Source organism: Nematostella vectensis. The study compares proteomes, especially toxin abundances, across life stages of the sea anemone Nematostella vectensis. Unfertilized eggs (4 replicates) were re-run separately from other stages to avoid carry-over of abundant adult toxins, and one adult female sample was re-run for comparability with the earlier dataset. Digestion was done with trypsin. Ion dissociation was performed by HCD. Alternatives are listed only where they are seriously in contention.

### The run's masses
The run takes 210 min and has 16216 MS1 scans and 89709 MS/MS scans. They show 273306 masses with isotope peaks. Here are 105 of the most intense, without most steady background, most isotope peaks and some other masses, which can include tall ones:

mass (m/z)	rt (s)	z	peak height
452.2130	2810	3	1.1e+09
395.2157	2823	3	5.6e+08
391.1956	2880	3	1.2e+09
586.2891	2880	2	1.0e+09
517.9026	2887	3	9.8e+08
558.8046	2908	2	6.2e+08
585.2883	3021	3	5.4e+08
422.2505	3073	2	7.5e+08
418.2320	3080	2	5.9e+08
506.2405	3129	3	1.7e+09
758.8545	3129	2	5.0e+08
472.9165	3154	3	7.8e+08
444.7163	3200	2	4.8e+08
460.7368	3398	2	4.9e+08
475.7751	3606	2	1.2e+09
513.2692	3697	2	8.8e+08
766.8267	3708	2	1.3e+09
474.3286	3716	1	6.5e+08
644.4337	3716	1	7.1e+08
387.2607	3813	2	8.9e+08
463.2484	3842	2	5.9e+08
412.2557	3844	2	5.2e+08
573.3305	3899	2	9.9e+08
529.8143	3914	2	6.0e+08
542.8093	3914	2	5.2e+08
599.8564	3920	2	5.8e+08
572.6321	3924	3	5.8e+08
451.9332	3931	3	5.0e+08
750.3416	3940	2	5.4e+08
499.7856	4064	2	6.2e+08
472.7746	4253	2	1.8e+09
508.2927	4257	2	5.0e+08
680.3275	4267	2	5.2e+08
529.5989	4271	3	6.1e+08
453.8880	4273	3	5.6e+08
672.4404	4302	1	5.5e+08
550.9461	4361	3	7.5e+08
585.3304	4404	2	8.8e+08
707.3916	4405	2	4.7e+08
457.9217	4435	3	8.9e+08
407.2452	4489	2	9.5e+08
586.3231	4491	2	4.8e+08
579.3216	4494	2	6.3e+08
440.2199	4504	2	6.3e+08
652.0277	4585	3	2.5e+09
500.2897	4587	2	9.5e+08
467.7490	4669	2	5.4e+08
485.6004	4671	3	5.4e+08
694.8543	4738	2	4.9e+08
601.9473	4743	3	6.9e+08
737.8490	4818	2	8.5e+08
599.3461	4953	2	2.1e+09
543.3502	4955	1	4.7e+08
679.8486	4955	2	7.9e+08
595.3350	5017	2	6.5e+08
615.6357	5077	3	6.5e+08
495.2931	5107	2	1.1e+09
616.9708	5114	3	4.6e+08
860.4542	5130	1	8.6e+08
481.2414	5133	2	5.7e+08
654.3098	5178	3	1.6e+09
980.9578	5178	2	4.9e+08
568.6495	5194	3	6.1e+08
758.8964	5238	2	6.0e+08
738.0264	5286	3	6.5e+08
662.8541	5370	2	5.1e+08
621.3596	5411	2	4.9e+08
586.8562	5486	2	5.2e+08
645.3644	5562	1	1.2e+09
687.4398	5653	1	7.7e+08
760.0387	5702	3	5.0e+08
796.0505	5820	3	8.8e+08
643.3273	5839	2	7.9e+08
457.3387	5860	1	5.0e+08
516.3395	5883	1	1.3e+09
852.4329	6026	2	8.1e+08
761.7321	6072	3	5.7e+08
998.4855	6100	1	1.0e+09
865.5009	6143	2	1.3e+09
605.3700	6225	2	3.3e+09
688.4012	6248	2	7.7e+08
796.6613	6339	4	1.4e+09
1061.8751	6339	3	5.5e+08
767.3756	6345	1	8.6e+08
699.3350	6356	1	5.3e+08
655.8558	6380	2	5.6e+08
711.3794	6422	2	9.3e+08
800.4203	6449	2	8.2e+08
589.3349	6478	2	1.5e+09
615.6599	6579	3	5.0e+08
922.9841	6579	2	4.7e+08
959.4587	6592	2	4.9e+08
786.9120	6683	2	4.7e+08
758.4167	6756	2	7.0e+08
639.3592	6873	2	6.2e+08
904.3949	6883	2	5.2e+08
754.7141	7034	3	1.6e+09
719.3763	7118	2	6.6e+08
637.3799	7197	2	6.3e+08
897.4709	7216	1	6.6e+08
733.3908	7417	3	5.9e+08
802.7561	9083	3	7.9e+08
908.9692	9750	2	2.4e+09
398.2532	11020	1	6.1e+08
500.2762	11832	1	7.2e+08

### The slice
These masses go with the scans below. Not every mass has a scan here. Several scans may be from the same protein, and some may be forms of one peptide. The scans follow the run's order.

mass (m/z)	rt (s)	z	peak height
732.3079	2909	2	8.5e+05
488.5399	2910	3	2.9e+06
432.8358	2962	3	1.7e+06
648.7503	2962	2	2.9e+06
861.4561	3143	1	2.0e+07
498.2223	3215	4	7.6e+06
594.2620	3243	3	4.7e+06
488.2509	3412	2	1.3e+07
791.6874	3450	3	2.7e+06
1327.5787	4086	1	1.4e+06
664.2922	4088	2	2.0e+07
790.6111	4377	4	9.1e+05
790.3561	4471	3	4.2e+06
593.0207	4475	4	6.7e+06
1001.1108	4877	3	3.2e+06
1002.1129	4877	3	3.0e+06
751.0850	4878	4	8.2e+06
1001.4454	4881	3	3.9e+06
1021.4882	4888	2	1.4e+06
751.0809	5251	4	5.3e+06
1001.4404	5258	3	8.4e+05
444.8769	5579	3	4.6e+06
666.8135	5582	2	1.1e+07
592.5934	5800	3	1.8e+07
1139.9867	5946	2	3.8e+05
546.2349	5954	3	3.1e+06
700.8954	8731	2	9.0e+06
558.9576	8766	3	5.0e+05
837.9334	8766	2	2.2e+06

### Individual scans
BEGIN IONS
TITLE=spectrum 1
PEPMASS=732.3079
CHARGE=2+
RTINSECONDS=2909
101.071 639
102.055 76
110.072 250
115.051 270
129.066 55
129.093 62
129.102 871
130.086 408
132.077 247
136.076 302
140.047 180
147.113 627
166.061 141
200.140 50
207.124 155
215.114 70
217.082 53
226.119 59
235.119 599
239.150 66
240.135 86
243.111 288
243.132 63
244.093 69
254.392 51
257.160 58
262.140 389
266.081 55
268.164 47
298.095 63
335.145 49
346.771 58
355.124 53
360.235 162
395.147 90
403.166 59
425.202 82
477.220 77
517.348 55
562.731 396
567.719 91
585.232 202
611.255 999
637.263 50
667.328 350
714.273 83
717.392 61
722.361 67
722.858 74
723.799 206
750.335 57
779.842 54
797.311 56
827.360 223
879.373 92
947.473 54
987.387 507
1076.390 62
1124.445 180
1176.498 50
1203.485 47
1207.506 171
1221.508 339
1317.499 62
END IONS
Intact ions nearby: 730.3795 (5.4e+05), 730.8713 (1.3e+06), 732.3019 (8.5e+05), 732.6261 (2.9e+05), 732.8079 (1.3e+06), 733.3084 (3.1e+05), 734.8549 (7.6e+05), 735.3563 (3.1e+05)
Putative IDs:
1. GGQPHC[Carbamidomethyl]LEC[Carbamidomethyl]YDK (0.99)
Fragment annotation: imm Q (101.071); imm E (102.055); imm H (110.072); b2 (115.051); y1-18 (129.102); y1-17 (130.086); imm Y (136.076); y1 (147.113); internal PH-28 (207.124); a3 (215.114); internal QP (226.119); internal PH (235.119); b3 (243.111); internal LE (243.132); y2 (262.140); internal HC[Carbamidomethyl] (298.095); internal PHC[Carbamidomethyl] (395.147); internal C[Carbamidomethyl]LE (403.166); y3 (425.202); b5 (477.220); y8^2+ (562.731); y4 (585.232); y9^2+ (611.255); y5 (714.273); p-17^2+ (723.799); b7 (750.335); internal PHC[Carbamidomethyl]LEC[Carbamidomethyl] (797.311); y6 (827.360); b8 (879.373); y7 (987.387); y8 (1124.445); y9-18 (1203.485); y9 (1221.508); b11 (1317.499)

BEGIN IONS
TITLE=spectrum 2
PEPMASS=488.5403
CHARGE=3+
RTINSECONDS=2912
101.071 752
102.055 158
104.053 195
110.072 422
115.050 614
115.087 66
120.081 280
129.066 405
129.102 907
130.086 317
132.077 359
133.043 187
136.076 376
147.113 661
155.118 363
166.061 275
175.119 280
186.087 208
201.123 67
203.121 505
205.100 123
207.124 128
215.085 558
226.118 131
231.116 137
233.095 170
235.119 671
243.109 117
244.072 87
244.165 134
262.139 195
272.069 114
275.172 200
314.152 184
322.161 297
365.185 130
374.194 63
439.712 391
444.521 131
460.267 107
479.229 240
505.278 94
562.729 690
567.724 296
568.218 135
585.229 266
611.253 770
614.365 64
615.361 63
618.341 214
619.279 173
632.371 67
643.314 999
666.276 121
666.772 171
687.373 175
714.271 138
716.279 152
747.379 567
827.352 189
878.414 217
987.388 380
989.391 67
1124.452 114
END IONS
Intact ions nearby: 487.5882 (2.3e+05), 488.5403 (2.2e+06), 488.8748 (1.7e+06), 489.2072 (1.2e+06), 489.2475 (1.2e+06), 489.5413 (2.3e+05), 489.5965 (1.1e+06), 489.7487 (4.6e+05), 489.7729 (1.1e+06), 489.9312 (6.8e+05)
The same neutral mass as scan 1, at another charge and at about the same time. Shared peaks include scan 1's y2, y4, y5, y6, y7, y8, y8^2+ and y9^2+.
Putative IDs:
1. GGQPHC[Carbamidomethyl]LEC[Carbamidomethyl]YDK (0.99)
Fragment annotation: imm Q (101.071); imm E (102.055); imm H (110.072); b2 (115.050); y1-18 (129.102); y1-17 (130.086); imm C(cam) (133.043); imm Y (136.076); y1 (147.113); b3 (243.109); y2 (262.139); y8^2+ (562.729); y4-17 (568.218); y4 (585.229); y9^2+ (611.253); y10-18^2+ (666.276); y10-17^2+ (666.772); y5 (714.271); y6 (827.352); y7 (987.388); y8 (1124.452)

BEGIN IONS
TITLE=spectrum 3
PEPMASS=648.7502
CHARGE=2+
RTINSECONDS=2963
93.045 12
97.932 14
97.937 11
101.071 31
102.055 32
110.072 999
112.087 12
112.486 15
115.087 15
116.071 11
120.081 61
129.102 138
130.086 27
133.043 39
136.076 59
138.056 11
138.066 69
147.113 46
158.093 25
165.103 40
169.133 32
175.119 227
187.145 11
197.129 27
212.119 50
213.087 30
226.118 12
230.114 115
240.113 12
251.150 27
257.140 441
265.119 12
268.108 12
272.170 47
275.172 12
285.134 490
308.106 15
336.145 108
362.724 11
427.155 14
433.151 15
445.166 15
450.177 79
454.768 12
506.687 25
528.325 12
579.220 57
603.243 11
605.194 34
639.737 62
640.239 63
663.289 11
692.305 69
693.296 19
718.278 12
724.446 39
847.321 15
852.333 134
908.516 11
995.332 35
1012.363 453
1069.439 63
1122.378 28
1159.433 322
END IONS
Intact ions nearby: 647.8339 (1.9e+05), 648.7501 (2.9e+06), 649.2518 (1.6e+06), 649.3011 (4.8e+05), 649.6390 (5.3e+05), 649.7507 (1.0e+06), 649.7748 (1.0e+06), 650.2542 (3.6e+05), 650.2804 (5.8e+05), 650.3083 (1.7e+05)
Putative IDs:
1. HFC[Carbamidomethyl]C[Carbamidomethyl]LEC[Carbamidomethyl]DR (0.99)
Fragment annotation: imm E (102.055); imm H (110.072); imm R-17 (112.087); imm F (120.081); imm C(cam) (133.043); y1-17 (158.093); y1 (175.119); a2 (257.140); b2 (285.134); internal FC[Carbamidomethyl] (308.106); b3-18 (427.155); y3-17 (433.151); b3 (445.166); y3 (450.177); y7^2+ (506.687); y4 (579.220); b4 (605.194); p-18^2+ (639.737); p-17^2+ (640.239); y5 (692.305); b5 (718.278); b6 (847.321); y6 (852.333); y7-17 (995.332); y7 (1012.363); b8 (1122.378); y8 (1159.433)

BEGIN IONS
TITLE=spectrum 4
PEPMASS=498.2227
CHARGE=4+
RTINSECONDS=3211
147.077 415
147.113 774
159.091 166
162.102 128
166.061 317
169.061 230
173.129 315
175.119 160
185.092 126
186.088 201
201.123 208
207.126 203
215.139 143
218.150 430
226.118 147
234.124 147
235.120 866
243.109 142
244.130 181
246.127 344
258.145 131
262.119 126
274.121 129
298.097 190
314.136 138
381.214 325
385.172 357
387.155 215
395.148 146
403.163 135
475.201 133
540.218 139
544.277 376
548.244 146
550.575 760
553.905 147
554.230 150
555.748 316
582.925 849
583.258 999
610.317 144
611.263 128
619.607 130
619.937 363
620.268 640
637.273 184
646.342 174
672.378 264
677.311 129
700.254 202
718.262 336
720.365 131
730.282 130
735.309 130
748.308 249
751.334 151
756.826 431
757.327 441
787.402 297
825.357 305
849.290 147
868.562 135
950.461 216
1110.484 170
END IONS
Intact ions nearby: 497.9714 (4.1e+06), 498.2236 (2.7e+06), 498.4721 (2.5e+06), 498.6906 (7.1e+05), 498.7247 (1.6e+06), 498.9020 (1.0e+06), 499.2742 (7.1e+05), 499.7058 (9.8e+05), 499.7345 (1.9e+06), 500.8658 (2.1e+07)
Putative IDs:
1. GGQPHC[Carbamidomethyl]LEC[Carbamidomethyl]YDKYYAK via the M+1 peak (0.99)
Fragment annotation: y1 (147.113); internal GQ (186.088); y2-17 (201.123); internal PH-28 (207.126); y2 (218.150); internal QP (226.118); internal PH (235.120); b3 (243.109); internal DK (244.130); internal C[Carbamidomethyl]L-28 (246.127); internal C[Carbamidomethyl]L (274.121); internal HC[Carbamidomethyl] (298.097); y3 (381.214); internal PHC[Carbamidomethyl] (395.148); internal C[Carbamidomethyl]LE (403.163); y4 (544.277); y12^3+ (550.575); y8^2+ (555.748); y13^3+ (582.925); y13^3+ iso1 (583.258); y9-18^2+ (611.263); y9^2+ (620.268); internal PHC[Carbamidomethyl]LE (637.273); y5 (672.378); y11-17^2+ (748.308); y11^2+ (756.826); y11^2+ iso1 (757.327); y6 (787.402); y12^2+ (825.357); y7 (950.461); y8 (1110.484)

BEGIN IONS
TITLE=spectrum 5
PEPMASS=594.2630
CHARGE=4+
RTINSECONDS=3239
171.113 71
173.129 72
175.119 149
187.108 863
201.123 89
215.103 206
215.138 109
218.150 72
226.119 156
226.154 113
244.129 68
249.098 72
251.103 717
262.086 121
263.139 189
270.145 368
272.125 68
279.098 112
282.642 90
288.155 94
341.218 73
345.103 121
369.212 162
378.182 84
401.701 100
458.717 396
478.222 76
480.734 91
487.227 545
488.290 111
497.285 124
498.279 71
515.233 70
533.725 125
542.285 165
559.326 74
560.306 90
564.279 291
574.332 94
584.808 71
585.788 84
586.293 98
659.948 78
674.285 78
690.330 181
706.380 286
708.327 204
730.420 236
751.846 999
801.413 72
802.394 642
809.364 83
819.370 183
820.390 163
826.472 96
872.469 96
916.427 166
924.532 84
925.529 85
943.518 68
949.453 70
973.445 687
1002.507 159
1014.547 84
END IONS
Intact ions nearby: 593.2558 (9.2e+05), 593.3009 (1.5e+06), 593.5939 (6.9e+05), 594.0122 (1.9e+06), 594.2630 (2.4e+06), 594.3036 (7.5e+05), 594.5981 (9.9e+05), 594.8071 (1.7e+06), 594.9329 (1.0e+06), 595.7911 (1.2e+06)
Putative IDs:
1. IEHQGQFWHATSEC[Carbamidomethyl]FHC[Carbamidomethyl]AK via the M+1 peak (0.40)
2. something unlisted (0.60)
Fragment annotation: y2-17 (201.123); a2 (215.138); y2 (218.150); y3 (378.182); y4 (515.233); y11^2+ (674.285)

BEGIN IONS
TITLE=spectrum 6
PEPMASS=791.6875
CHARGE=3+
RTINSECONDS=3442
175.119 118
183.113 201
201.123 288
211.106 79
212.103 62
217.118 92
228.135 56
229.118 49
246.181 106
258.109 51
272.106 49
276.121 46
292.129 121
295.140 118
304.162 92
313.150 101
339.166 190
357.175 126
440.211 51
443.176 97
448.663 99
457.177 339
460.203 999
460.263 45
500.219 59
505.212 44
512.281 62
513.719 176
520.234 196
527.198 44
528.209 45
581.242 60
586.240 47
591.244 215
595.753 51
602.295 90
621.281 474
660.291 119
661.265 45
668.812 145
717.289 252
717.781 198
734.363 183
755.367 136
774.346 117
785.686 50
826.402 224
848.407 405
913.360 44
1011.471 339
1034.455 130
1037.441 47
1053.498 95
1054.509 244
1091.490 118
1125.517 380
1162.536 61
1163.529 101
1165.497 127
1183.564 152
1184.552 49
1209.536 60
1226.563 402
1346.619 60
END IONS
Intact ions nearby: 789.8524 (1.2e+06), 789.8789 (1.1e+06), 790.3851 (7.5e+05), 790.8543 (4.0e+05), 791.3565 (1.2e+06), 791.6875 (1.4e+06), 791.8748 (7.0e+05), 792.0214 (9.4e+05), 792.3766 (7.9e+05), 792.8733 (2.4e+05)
Putative IDs:
1. C[Carbamidomethyl]KQEDHDLYEDIANEHEVK via the M+1 peak (0.99)
Fragment annotation: y2 (246.181); b2-17 (272.106); b7-17^2+ (448.663); b7^2+ (457.177); b8-17^2+ (505.212); y4 (512.281); b8^2+ (513.719); b9-18^2+ (586.240); b5 (661.265); b11^2+ (717.289); y6 (755.367); p-17^3+ (785.686); y7 (826.402); b7 (913.360); y9 (1054.509); y10 (1183.564); y11 (1346.619)

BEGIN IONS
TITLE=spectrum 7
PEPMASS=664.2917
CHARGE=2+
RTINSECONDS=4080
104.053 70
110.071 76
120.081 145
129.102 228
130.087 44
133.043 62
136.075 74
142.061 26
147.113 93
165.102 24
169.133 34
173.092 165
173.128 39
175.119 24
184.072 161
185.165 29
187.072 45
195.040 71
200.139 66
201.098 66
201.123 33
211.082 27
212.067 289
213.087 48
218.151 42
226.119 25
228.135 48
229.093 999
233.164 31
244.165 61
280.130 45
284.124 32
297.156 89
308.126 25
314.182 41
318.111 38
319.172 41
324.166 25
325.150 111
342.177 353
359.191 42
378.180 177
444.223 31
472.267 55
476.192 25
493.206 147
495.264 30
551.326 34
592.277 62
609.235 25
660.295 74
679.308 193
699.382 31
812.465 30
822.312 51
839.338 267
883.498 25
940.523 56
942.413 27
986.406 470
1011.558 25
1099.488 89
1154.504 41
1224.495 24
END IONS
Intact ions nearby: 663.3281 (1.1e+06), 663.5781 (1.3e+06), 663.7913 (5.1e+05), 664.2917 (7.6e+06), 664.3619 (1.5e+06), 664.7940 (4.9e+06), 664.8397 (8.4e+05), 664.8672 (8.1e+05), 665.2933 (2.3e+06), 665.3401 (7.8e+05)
Putative IDs:
1. NNIFC[Carbamidomethyl]SVDC[Carbamidomethyl]AK (0.99)
Fragment annotation: imm F (120.081); y1-18 (129.102); y1-17 (130.087); imm C(cam) (133.043); y1 (147.113); y2-18 (200.139); a2 (201.098); y2-17 (201.123); b2-18 (211.082); b2-17 (212.067); y2 (218.151); internal NI (228.135); b2 (229.093); a3 (314.182); b3-18 (324.166); b3-17 (325.150); b3 (342.177); y3 (378.180); y4 (493.206); y5 (592.277); y6 (679.308); y7-17 (822.312); y7 (839.338); y8 (986.406); y9 (1099.488)

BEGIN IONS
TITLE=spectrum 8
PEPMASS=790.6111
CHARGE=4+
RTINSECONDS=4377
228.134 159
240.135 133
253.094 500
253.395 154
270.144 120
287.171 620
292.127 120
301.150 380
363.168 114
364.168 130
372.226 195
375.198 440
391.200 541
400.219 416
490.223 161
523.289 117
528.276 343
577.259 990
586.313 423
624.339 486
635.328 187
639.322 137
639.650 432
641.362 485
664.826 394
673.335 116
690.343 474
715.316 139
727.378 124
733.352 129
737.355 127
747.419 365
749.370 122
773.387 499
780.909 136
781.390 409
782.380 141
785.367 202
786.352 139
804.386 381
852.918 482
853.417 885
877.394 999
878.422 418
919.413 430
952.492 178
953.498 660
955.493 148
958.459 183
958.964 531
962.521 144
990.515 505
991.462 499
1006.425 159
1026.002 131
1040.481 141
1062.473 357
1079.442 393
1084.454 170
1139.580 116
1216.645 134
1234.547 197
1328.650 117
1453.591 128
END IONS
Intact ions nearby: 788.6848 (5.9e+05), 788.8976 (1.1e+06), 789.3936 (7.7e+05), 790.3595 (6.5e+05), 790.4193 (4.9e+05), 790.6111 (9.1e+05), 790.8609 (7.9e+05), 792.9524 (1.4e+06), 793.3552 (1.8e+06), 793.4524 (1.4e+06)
Putative IDs:
1. RAQMVYQLPIHDHDPNYC[Carbamidomethyl]DNLSDAER via the M+2 peak (0.85)
2. something unlisted (0.15)
Fragment annotation: y3 (375.198); internal VYQ (391.200); y4 (490.223); y5 (577.259); b5 (586.313); b16^3+ (639.322); y6 (690.343); internal PIHDHD (715.316); b6 (749.370); b19^3+ (785.367); y7 (804.386); b14^2+ (852.918); b14^2+ iso1 (853.417); y8 (919.413); b16^2+ (958.459); b16^2+ iso1 (958.964); a8 (962.521); b8 (990.515); y9 (1079.442); y18^2+ (1084.454); b20^2+ (1234.547); y12 (1453.591)

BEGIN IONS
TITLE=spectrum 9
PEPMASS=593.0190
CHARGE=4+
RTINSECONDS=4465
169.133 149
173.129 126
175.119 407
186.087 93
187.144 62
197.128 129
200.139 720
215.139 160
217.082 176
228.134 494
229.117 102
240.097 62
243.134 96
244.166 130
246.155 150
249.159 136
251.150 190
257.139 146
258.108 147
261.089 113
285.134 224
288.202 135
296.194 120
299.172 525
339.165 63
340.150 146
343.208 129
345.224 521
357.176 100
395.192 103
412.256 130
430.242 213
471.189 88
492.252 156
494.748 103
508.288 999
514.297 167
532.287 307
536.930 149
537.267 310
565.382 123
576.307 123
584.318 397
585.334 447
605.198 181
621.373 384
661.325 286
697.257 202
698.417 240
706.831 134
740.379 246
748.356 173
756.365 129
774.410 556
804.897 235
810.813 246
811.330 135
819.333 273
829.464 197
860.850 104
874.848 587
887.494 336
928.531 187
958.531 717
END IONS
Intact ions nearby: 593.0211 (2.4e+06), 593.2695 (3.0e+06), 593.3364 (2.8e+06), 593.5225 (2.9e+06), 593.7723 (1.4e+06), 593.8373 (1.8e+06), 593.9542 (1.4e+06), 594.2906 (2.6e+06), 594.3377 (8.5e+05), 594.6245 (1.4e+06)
Relative to scan 3, the neutral mass is about 1072.56 Da heavier. Recurring here: scan 3's b2, b4 and y1.
Putative IDs:
1. HFC[Carbamidomethyl]C[Carbamidomethyl]LEC[Carbamidomethyl]DRDLGGQLYVAR (0.99)
Fragment annotation: y1 (175.119); internal LGG (228.134); y2 (246.155); a2 (257.139); b2 (285.134); internal GQL (299.172); y3 (345.224); y4 (508.288); b4 (605.198); y5 (621.373); b10^2+ (697.257); b13^2+ (810.813); b14^2+ (874.848)

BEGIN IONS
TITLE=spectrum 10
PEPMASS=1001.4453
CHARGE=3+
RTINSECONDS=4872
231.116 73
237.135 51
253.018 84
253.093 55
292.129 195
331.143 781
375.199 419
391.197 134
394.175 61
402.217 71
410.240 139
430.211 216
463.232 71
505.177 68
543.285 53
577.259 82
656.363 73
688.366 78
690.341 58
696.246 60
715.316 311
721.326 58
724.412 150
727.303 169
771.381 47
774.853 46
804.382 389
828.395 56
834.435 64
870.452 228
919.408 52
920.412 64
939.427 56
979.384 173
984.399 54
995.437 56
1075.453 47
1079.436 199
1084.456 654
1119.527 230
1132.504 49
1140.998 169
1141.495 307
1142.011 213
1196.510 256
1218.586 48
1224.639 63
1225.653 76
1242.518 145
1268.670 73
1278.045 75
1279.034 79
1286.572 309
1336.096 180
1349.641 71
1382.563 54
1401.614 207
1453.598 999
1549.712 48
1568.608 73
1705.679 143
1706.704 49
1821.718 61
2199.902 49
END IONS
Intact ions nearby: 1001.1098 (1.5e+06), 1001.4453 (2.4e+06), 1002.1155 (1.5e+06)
Putative IDs:
1. AQMVYQLPIHDHDPNYC[Carbamidomethyl]DNLSDAER via the M+1 peak (0.99)
Fragment annotation: internal MV (231.116); internal HD (253.093); internal YQ (292.129); b3 (331.143); y3 (375.199); internal VYQ (391.197); a4 (402.217); b4 (430.211); internal PIHD (463.232); internal HDHD (505.177); y5 (577.259); y6 (690.341); internal PIHDHD (715.316); b6 (721.326); y12^2+ (727.303); y7 (804.382); y8 (919.408); y8 iso1 (920.412); y16^2+ (979.384); p-17^3+ (995.437); y18-18^2+ (1075.453); y9 (1079.436); y18^2+ (1084.456); y19^2+ (1140.998); y19^2+ iso1 (1141.495); y20-17^2+ (1196.510); y10 (1242.518); y21-17^2+ (1278.045); y21^2+ (1286.572); y22^2+ (1336.096); y23^2+ (1401.614); y12 (1453.598); y13 (1568.608); y14 (1705.679)

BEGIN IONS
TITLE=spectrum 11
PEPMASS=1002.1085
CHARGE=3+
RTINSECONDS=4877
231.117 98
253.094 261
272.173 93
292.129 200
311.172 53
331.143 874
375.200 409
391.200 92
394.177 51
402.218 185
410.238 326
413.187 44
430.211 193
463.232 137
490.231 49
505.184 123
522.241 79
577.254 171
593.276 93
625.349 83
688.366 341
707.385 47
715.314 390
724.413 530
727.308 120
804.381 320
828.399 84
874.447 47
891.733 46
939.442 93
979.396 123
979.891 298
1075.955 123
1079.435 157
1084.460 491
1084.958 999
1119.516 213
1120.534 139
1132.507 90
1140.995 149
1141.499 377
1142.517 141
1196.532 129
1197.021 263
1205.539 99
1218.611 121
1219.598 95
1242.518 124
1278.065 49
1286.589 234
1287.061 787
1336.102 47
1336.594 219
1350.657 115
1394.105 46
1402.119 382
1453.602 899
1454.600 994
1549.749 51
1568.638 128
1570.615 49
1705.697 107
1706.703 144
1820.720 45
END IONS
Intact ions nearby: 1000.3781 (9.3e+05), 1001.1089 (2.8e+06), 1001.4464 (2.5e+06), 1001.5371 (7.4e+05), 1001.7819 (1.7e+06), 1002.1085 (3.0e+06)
Putative IDs:
1. AQMVYQ[Deamidated]LPIHDHDPNYC[Carbamidomethyl]DNLSDAER via the M+2 peak (0.90)
Fragment annotation: internal MV (231.117); internal HD (253.094); b3 (331.143); y3 (375.200); y7-17^2+ (394.177); a4 (402.218); b4-17 (413.187); b4 (430.211); internal PIHD (463.232); y4 (490.231); internal HDHD (505.184); internal QMVY (522.241); y5 (577.254); b5 (593.276); internal PIHDHD (715.314); y12^2+ (727.308); y7 (804.381); y16^2+ (979.396); y16^2+ iso1 (979.891); y18-17^2+ (1075.955); y9 (1079.435); y18^2+ (1084.460); y18^2+ iso1 (1084.958); y19-17^2+ (1132.507); y19^2+ (1140.995); y19^2+ iso1 (1141.499); y20-18^2+ (1196.532); y20-17^2+ (1197.021); y20^2+ (1205.539); y10 (1242.518); y21-18^2+ (1278.065); y21^2+ (1287.061); y22^2+ (1336.594); y23^2+ (1402.119); y12 (1453.602); y12 iso1 (1454.600); y13 (1568.638); y14 (1705.697); y14 iso1 (1706.703); y15 (1820.720)

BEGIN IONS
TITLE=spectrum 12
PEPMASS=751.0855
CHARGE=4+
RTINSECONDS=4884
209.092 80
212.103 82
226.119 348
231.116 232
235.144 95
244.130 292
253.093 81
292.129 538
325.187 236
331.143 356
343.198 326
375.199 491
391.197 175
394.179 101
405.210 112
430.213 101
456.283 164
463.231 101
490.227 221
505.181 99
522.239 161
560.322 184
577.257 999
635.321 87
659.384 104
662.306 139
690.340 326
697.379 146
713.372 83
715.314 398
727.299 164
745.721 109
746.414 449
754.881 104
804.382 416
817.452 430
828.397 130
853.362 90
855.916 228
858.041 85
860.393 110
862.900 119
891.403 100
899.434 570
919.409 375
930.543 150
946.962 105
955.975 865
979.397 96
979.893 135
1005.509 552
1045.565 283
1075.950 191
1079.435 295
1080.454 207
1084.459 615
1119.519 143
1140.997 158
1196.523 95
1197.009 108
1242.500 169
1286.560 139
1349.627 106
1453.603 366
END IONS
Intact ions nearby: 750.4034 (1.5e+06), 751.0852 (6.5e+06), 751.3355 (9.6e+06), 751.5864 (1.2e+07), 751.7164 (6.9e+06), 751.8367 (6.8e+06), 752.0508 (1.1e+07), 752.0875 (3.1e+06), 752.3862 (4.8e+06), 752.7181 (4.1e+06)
Putative IDs:
1. AQMVYQLPIHDHDPNYC[Carbamidomethyl]DNLSDAER (0.99)
Fragment annotation: b3 (331.143); y3 (375.199); internal VYQ (391.197); y7-17^2+ (394.179); internal YQL (405.210); b4 (430.213); internal PIHD (463.231); y4 (490.227); internal HDHD (505.181); internal QMVY (522.239); y5 (577.257); y6 (690.340); internal PIHDHD (715.314); y12^2+ (727.299); y7 (804.382); y21^3+ (858.041); y8 (919.409); y16^2+ (979.397); y16^2+ iso1 (979.893); y18-17^2+ (1075.950); y9 (1079.435); y18^2+ (1084.459); y19^2+ (1140.997); y20-17^2+ (1196.523); y10 (1242.500); y21^2+ (1286.560); y12 (1453.603)

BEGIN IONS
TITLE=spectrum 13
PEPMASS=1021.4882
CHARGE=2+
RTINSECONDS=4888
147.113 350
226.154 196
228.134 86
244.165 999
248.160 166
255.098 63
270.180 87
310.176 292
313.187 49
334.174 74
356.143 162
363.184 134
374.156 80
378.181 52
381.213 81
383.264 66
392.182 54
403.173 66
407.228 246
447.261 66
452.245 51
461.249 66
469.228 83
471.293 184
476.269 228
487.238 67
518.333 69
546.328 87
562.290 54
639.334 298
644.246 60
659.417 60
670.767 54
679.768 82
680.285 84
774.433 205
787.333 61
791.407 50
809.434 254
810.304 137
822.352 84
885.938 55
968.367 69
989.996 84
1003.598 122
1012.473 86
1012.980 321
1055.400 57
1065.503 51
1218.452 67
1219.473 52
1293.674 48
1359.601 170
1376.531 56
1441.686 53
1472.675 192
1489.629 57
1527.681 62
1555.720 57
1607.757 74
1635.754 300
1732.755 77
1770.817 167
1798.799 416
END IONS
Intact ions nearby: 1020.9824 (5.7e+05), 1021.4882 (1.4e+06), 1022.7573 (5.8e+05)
Putative IDs:
1. [Acetyl]-TETLNSEQERELYYPK (0.99)
Fragment annotation: y1 (147.113); y2-18 (226.154); internal LN (228.134); y2 (244.165); b2-18 (255.098); b3-18 (356.143); b3 (374.156); y3 (407.228); b4-18 (469.228); b4 (487.238); p-18^2+ (1012.473); p-17^2+ (1012.980); b11 (1359.601); y11 (1441.686); b12 (1472.675); y12 (1555.720); a13 (1607.757); b13 (1635.754); a14 (1770.817); b14 (1798.799)

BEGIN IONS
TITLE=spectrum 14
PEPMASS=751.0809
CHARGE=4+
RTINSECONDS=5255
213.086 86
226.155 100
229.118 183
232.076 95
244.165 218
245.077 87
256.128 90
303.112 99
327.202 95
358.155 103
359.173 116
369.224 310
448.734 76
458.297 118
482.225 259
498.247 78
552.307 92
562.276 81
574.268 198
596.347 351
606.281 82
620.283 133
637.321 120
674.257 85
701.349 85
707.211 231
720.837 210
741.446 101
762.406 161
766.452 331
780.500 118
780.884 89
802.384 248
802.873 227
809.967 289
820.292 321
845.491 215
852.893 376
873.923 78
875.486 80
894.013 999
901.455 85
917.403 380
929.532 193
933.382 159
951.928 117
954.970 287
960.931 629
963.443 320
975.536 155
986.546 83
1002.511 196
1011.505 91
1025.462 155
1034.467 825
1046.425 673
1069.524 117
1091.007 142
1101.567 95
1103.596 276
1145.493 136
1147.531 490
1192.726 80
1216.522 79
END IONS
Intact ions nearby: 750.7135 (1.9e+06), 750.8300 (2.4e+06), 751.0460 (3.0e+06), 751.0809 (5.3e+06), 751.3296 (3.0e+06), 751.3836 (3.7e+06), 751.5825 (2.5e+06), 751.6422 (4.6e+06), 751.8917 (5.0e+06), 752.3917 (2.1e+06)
Putative IDs:
1. C[Carbamidomethyl]AAC[Carbamidomethyl]DELIFSETYTQAEDRNWHQR via the M+1 peak (0.99)
Fragment annotation: b2 (232.076); b3 (303.112); y6^2+ (448.734); y9^2+ (606.281); b6 (707.211); y11^2+ (720.837); y12^2+ (802.384); b7 (820.292); y13^2+ (852.893); y14^2+ (917.403); b8 (933.382); y15-18^2+ (951.928); y15^2+ (960.931); y16-18^2+ (1025.462); y16^2+ (1034.467); y17^2+ (1091.007)

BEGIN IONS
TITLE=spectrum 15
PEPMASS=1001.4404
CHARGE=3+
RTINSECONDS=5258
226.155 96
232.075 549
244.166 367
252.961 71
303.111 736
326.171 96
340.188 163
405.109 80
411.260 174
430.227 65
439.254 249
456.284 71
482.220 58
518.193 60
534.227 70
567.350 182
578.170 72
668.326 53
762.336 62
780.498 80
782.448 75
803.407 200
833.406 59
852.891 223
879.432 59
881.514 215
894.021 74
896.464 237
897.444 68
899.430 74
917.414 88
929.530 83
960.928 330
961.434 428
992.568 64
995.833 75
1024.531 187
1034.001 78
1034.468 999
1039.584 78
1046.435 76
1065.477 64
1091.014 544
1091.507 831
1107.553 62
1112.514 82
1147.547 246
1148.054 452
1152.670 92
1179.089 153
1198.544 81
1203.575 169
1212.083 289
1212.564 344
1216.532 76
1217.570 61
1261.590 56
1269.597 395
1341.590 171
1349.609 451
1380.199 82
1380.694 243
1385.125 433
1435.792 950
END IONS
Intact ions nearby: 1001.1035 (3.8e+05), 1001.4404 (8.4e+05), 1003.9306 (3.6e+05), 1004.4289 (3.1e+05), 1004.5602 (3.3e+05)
Putative IDs:
1. C[Carbamidomethyl]AAC[Carbamidomethyl]DELIFSETYTQAEDRNWHQR via the M+2 peak (0.90)
Fragment annotation: b2 (232.075); b3 (303.111); internal C[Carbamidomethyl]DE (405.109); internal C[Carbamidomethyl]DEL (518.193); b5 (578.170); y13^2+ (852.891); y6-17 (879.432); y6 (896.464); y14^2+ (917.414); y15^2+ (960.928); y15^2+ iso1 (961.434); y16^2+ (1034.468); y17^2+ (1091.014); y17^2+ iso1 (1091.507); y18^2+ (1147.547); y18^2+ iso1 (1148.054); y19-17^2+ (1203.575); y19^2+ (1212.083); y20^2+ (1269.597); y21^2+ (1349.609); y22^2+ (1385.125)

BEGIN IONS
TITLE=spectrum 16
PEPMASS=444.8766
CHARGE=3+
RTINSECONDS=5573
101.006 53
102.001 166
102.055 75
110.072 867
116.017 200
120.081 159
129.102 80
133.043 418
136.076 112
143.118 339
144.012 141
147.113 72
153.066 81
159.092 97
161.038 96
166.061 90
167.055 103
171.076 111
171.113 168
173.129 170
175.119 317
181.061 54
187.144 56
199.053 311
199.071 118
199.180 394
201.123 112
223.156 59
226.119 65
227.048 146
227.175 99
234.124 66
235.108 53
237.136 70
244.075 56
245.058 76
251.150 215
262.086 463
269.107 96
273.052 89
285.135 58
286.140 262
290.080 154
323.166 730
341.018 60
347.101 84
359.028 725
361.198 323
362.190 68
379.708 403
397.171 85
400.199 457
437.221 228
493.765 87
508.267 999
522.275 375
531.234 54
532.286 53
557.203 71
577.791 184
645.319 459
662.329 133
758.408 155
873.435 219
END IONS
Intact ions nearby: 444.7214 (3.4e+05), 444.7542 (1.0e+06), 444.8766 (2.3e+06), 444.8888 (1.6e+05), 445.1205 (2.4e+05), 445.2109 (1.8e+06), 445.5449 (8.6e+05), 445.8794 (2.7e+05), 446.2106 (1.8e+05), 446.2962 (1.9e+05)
Putative IDs:
1. C[Carbamidomethyl]EGLDLHFWR (0.99)
Fragment annotation: imm E (102.055); imm H (110.072); imm F (120.081); a1 (133.043); internal GL-28 (143.118); imm W (159.092); internal GL (171.113); y1 (175.119); internal LH-28 (223.156); internal LH (251.150); a2 (262.086); internal HF (285.135); internal GLD (286.140); b2 (290.080); y4^2+ (323.166); b3 (347.101); y2 (361.198); y5^2+ (379.708); y6^2+ (437.221); y7^2+ (493.765); y3 (508.267); y8^2+ (522.275); b5-18 (557.203); y9-18^2+ (577.791); y4 (645.319); y5 (758.408); y6 (873.435)

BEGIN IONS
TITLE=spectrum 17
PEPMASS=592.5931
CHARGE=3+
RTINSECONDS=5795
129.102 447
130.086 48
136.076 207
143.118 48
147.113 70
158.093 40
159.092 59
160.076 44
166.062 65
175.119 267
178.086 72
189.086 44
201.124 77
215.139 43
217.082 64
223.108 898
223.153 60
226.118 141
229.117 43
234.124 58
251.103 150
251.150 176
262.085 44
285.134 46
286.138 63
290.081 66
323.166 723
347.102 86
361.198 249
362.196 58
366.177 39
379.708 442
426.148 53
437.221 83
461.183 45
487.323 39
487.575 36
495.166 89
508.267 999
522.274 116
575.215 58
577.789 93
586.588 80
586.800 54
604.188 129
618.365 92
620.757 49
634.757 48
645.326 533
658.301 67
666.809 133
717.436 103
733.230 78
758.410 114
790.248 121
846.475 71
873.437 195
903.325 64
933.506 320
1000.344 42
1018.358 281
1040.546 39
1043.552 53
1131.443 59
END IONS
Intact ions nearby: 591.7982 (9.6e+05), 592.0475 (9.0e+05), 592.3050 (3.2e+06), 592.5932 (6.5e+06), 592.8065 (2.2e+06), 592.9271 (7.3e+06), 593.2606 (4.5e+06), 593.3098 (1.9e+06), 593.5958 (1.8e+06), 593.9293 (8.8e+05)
Against scan 16, this peptide measures about 443.15 Da heavier. The peaks in common include scan 16's y3, y4, y4^2+, y5, y5^2+, y6, y6^2+ and y8^2+. Shifted by that mass: that scan's b2 to 733.230 (b6 here), b3 to 790.248 (b7 here).
Putative IDs:
1. C[Pyro-carbamidomethyl]GDKC[Carbamidomethyl]EGLDLHFWR (0.70)
2. something unlisted (0.30)
Fragment annotation: y1-17 (158.093); imm W (159.092); y1 (175.119); internal LD-28 (201.124); internal LH-28 (223.153); internal LD (229.117); internal LH (251.150); internal C[Carbamidomethyl]E-28 (262.085); internal HF (285.134); internal GLD (286.138); internal C[Carbamidomethyl]E (290.081); y4^2+ (323.166); internal C[Carbamidomethyl]EG (347.102); y2 (361.198); internal DLH (366.177); y5^2+ (379.708); b4-18 (426.148); y6^2+ (437.221); internal GDKC[Carbamidomethyl] (461.183); y11^3+ (487.575); y3 (508.267); y8^2+ (522.274); y9-18^2+ (577.789); p-18^3+ (586.588); y9^2+ (586.800); b5 (604.188); b11^2+ (634.757); y4 (645.326); y10-17^2+ (658.301); y10^2+ (666.809); b6 (733.230); y5 (758.410); b7 (790.248); y6 (873.437); b8 (903.325); b9-18 (1000.344); b9 (1018.358); y8 (1043.552); b10 (1131.443)

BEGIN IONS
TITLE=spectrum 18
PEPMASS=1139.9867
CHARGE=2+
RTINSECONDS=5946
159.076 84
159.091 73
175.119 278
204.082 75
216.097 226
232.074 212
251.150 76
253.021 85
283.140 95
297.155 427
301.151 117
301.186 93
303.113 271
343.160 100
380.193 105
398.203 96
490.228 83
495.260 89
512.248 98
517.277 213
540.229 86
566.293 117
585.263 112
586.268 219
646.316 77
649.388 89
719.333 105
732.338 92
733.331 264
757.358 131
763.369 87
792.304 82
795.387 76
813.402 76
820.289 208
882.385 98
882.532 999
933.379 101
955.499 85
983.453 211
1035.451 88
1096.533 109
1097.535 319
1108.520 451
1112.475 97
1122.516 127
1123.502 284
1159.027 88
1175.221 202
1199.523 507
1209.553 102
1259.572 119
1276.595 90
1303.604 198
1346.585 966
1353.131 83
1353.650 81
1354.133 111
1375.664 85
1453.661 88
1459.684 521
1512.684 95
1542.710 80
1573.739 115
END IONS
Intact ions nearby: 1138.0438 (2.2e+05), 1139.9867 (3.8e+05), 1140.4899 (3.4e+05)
Putative IDs:
1. C[Carbamidomethyl]AAC[Carbamidomethyl]DELIFSETYTQAEDR (0.99)
Fragment annotation: y1 (175.119); a2 (204.082); b2 (232.074); internal TQA-18 (283.140); internal TQA (301.151); b3 (303.113); y4 (490.228); y6 (719.333); a7 (792.304); b7 (820.289); y7 (882.385); b8 (933.379); y8 (983.453); y9 (1112.475); y10 (1199.523); y11 (1346.585); y12 (1459.684)

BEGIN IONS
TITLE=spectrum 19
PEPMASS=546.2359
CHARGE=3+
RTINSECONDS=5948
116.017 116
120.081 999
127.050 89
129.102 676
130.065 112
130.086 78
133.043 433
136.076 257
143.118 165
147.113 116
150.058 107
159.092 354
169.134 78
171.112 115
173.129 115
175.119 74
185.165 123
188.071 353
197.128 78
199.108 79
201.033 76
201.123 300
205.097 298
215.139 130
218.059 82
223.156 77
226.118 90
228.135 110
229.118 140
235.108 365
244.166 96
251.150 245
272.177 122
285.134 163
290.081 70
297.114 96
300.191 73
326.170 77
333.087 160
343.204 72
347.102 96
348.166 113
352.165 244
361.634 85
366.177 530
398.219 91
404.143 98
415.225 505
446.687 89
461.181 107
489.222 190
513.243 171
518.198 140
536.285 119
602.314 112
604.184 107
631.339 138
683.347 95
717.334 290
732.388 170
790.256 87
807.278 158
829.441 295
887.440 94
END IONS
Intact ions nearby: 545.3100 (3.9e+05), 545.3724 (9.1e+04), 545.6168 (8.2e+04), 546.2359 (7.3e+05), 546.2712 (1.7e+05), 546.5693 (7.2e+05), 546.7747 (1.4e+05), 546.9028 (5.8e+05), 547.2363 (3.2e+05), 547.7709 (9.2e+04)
Putative IDs:
1. C[Carbamidomethyl]GDKC[Carbamidomethyl]EGLDLHFW (0.99)
Fragment annotation: imm F (120.081); a1 (133.043); imm W (159.092); y1 (205.097); b2 (218.059); b3 (333.087); internal C[Carbamidomethyl]EG (347.102); y2 (352.165); internal DLH (366.177); internal LHF (398.219); b7^2+ (404.143); b4 (461.181); y3 (489.222); internal DLHF (513.243); b9^2+ (518.198); y4 (602.314); b5-17 (604.184); y5 (717.334); b7-17 (790.256); b7 (807.278); y7 (887.440)

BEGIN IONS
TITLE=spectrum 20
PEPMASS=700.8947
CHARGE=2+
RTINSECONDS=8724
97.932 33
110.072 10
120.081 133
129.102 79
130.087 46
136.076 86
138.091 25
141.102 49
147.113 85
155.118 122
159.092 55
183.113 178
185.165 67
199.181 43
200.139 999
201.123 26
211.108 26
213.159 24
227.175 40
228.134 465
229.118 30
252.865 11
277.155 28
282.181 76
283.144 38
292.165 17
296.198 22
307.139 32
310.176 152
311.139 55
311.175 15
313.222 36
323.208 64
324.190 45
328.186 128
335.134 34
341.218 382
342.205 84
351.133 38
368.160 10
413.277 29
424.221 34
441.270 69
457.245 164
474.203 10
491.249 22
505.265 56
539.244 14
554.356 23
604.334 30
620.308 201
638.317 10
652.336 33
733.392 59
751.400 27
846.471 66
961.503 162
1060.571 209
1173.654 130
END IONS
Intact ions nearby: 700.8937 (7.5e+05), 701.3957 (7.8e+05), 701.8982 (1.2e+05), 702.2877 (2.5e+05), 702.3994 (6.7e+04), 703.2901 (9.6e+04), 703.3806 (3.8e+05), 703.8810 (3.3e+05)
Putative IDs:
1. NLLVDLIYFYK (0.99)
Fragment annotation: imm F (120.081); y1-18 (129.102); y1-17 (130.087); imm Y (136.076); y1 (147.113); internal LV-28 (185.165); internal LL-28 (199.181); a2 (200.139); internal DL-28 (201.123); b2-17 (211.108); internal LV (213.159); internal LL (227.175); b2 (228.134); internal DL (229.118); internal IY (277.155); internal YF-28 (283.144); y2-18 (292.165); y2 (310.176); internal YF (311.139); a3 (313.222); b3-18 (323.208); b3-17 (324.190); internal LVD (328.186); b3 (341.218); internal DLI (342.205); internal IYF (424.221); internal LLVD (441.270); y3 (457.245); internal YFY (474.203); internal DLIY (505.265); y4 (620.308); y5 (733.392); y6 (846.471); y7 (961.503); y8 (1060.571); y9 (1173.654)

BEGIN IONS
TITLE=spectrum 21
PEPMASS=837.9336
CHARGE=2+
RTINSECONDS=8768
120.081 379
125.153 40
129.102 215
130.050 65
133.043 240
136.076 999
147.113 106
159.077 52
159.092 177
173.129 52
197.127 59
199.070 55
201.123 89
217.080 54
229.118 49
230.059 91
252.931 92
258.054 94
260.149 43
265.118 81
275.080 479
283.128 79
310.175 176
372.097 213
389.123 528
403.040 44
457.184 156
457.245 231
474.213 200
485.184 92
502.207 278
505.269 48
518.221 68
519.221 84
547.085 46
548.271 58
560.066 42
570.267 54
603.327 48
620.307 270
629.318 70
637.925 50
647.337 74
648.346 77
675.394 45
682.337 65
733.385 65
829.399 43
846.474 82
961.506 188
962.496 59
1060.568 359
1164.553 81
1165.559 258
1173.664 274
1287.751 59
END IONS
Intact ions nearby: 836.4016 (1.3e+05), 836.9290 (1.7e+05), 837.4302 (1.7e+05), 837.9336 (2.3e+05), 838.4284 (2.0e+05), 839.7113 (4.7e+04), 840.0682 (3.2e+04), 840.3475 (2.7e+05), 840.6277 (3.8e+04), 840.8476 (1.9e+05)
Compared with scan 20, this peptide measures about 274.08 Da heavier. Recurring here: scan 20's y2, y3, y4, y5, y6, y7, y8 and y9. Moved by the same mass: that scan's b2 to 502.207 (b4 here).
Putative IDs:
1. C[Carbamidomethyl]NNLLVDLIYFYK (0.99)
Fragment annotation: imm F (120.081); y1-18 (129.102); a1 (133.043); imm Y (136.076); y1 (147.113); internal DL-28 (201.123); internal DL (229.118); b2-17 (258.054); b2 (275.080); y2 (310.175); b3-17 (372.097); b3 (389.123); y3 (457.245); a4 (474.213); b4-17 (485.184); b4 (502.207); internal DLIY (505.269); y4 (620.307); y5 (733.385); y6 (846.474); y7 (961.506); y8 (1060.568); y9 (1173.664)

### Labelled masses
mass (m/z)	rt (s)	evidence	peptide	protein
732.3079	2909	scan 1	GGQPHC[Carbamidomethyl]LEC[Carbamidomethyl]YDK	Testin (A7RFY0)
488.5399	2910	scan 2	GGQPHC[Carbamidomethyl]LEC[Carbamidomethyl]YDK	Testin (A7RFY0)
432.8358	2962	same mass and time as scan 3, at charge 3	HFC[Carbamidomethyl]C[Carbamidomethyl]LEC[Carbamidomethyl]DR	Testin (A7RFY0)
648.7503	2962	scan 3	HFC[Carbamidomethyl]C[Carbamidomethyl]LEC[Carbamidomethyl]DR	Testin (A7RFY0)
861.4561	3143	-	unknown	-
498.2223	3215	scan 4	GGQPHC[Carbamidomethyl]LEC[Carbamidomethyl]YDKYYAK via the M+1 peak	Testin (A7RFY0)
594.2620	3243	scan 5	IEHQGQFWHATSEC[Carbamidomethyl]FHC[Carbamidomethyl]AK via the M+1 peak (only a guess)	Testin (A7RFY0), if the peptide is right
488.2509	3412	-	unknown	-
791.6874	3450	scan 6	C[Carbamidomethyl]KQEDHDLYEDIANEHEVK via the M+1 peak	Testin (A7RFY0)
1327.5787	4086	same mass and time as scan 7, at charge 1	NNIFC[Carbamidomethyl]SVDC[Carbamidomethyl]AK	Testin (A7RFY0)
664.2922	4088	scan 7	NNIFC[Carbamidomethyl]SVDC[Carbamidomethyl]AK	Testin (A7RFY0)
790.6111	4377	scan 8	RAQMVYQLPIHDHDPNYC[Carbamidomethyl]DNLSDAER via the M+2 peak	Testin (A7RFY0)
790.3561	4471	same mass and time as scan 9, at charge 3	HFC[Carbamidomethyl]C[Carbamidomethyl]LEC[Carbamidomethyl]DRDLGGQLYVAR	Testin (A7RFY0)
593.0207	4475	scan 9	HFC[Carbamidomethyl]C[Carbamidomethyl]LEC[Carbamidomethyl]DRDLGGQLYVAR	Testin (A7RFY0)
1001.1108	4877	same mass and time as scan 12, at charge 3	AQMVYQLPIHDHDPNYC[Carbamidomethyl]DNLSDAER	Testin (A7RFY0)
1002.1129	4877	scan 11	AQMVYQ[Deamidated]LPIHDHDPNYC[Carbamidomethyl]DNLSDAER via the M+2 peak	Testin (A7RFY0)
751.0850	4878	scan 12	AQMVYQLPIHDHDPNYC[Carbamidomethyl]DNLSDAER	Testin (A7RFY0)
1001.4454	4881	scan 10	AQMVYQLPIHDHDPNYC[Carbamidomethyl]DNLSDAER via the M+1 peak	Testin (A7RFY0)
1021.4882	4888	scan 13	[Acetyl]-TETLNSEQERELYYPK	Testin (A7RFY0)
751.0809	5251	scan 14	C[Carbamidomethyl]AAC[Carbamidomethyl]DELIFSETYTQAEDRNWHQR via the M+1 peak	Testin (A7RFY0)
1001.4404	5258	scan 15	C[Carbamidomethyl]AAC[Carbamidomethyl]DELIFSETYTQAEDRNWHQR via the M+2 peak	Testin (A7RFY0)
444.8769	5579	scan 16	C[Carbamidomethyl]EGLDLHFWR	Testin (A7RFY0)
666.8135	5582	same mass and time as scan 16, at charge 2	C[Carbamidomethyl]EGLDLHFWR	Testin (A7RFY0)
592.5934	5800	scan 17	C[Pyro-carbamidomethyl]GDKC[Carbamidomethyl]EGLDLHFWR (uncertain)	Testin (A7RFY0), if the peptide is right
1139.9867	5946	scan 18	C[Carbamidomethyl]AAC[Carbamidomethyl]DELIFSETYTQAEDR	Testin (A7RFY0)
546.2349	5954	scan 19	C[Carbamidomethyl]GDKC[Carbamidomethyl]EGLDLHFW	Testin (A7RFY0)
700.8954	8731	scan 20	NLLVDLIYFYK	Testin (A7RFY0)
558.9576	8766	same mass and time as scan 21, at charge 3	C[Carbamidomethyl]NNLLVDLIYFYK	Testin (A7RFY0)
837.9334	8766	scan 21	C[Carbamidomethyl]NNLLVDLIYFYK	Testin (A7RFY0)

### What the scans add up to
- Scans 1, 2, 3, 4, 6, 7, 8, 9, 10, 11, 12, 13, 14, 15, 16, 18, 19, 20 and 21: 15 peptides of Testin (NEMVEDRAFT_v1g158093, A7RFY0). These scans cover residues 2-17, 34-47, 55-73, 143-168, 235-247, 265-323 and 372-382 of its 384 residues. Scans 5 and 17 may belong here too.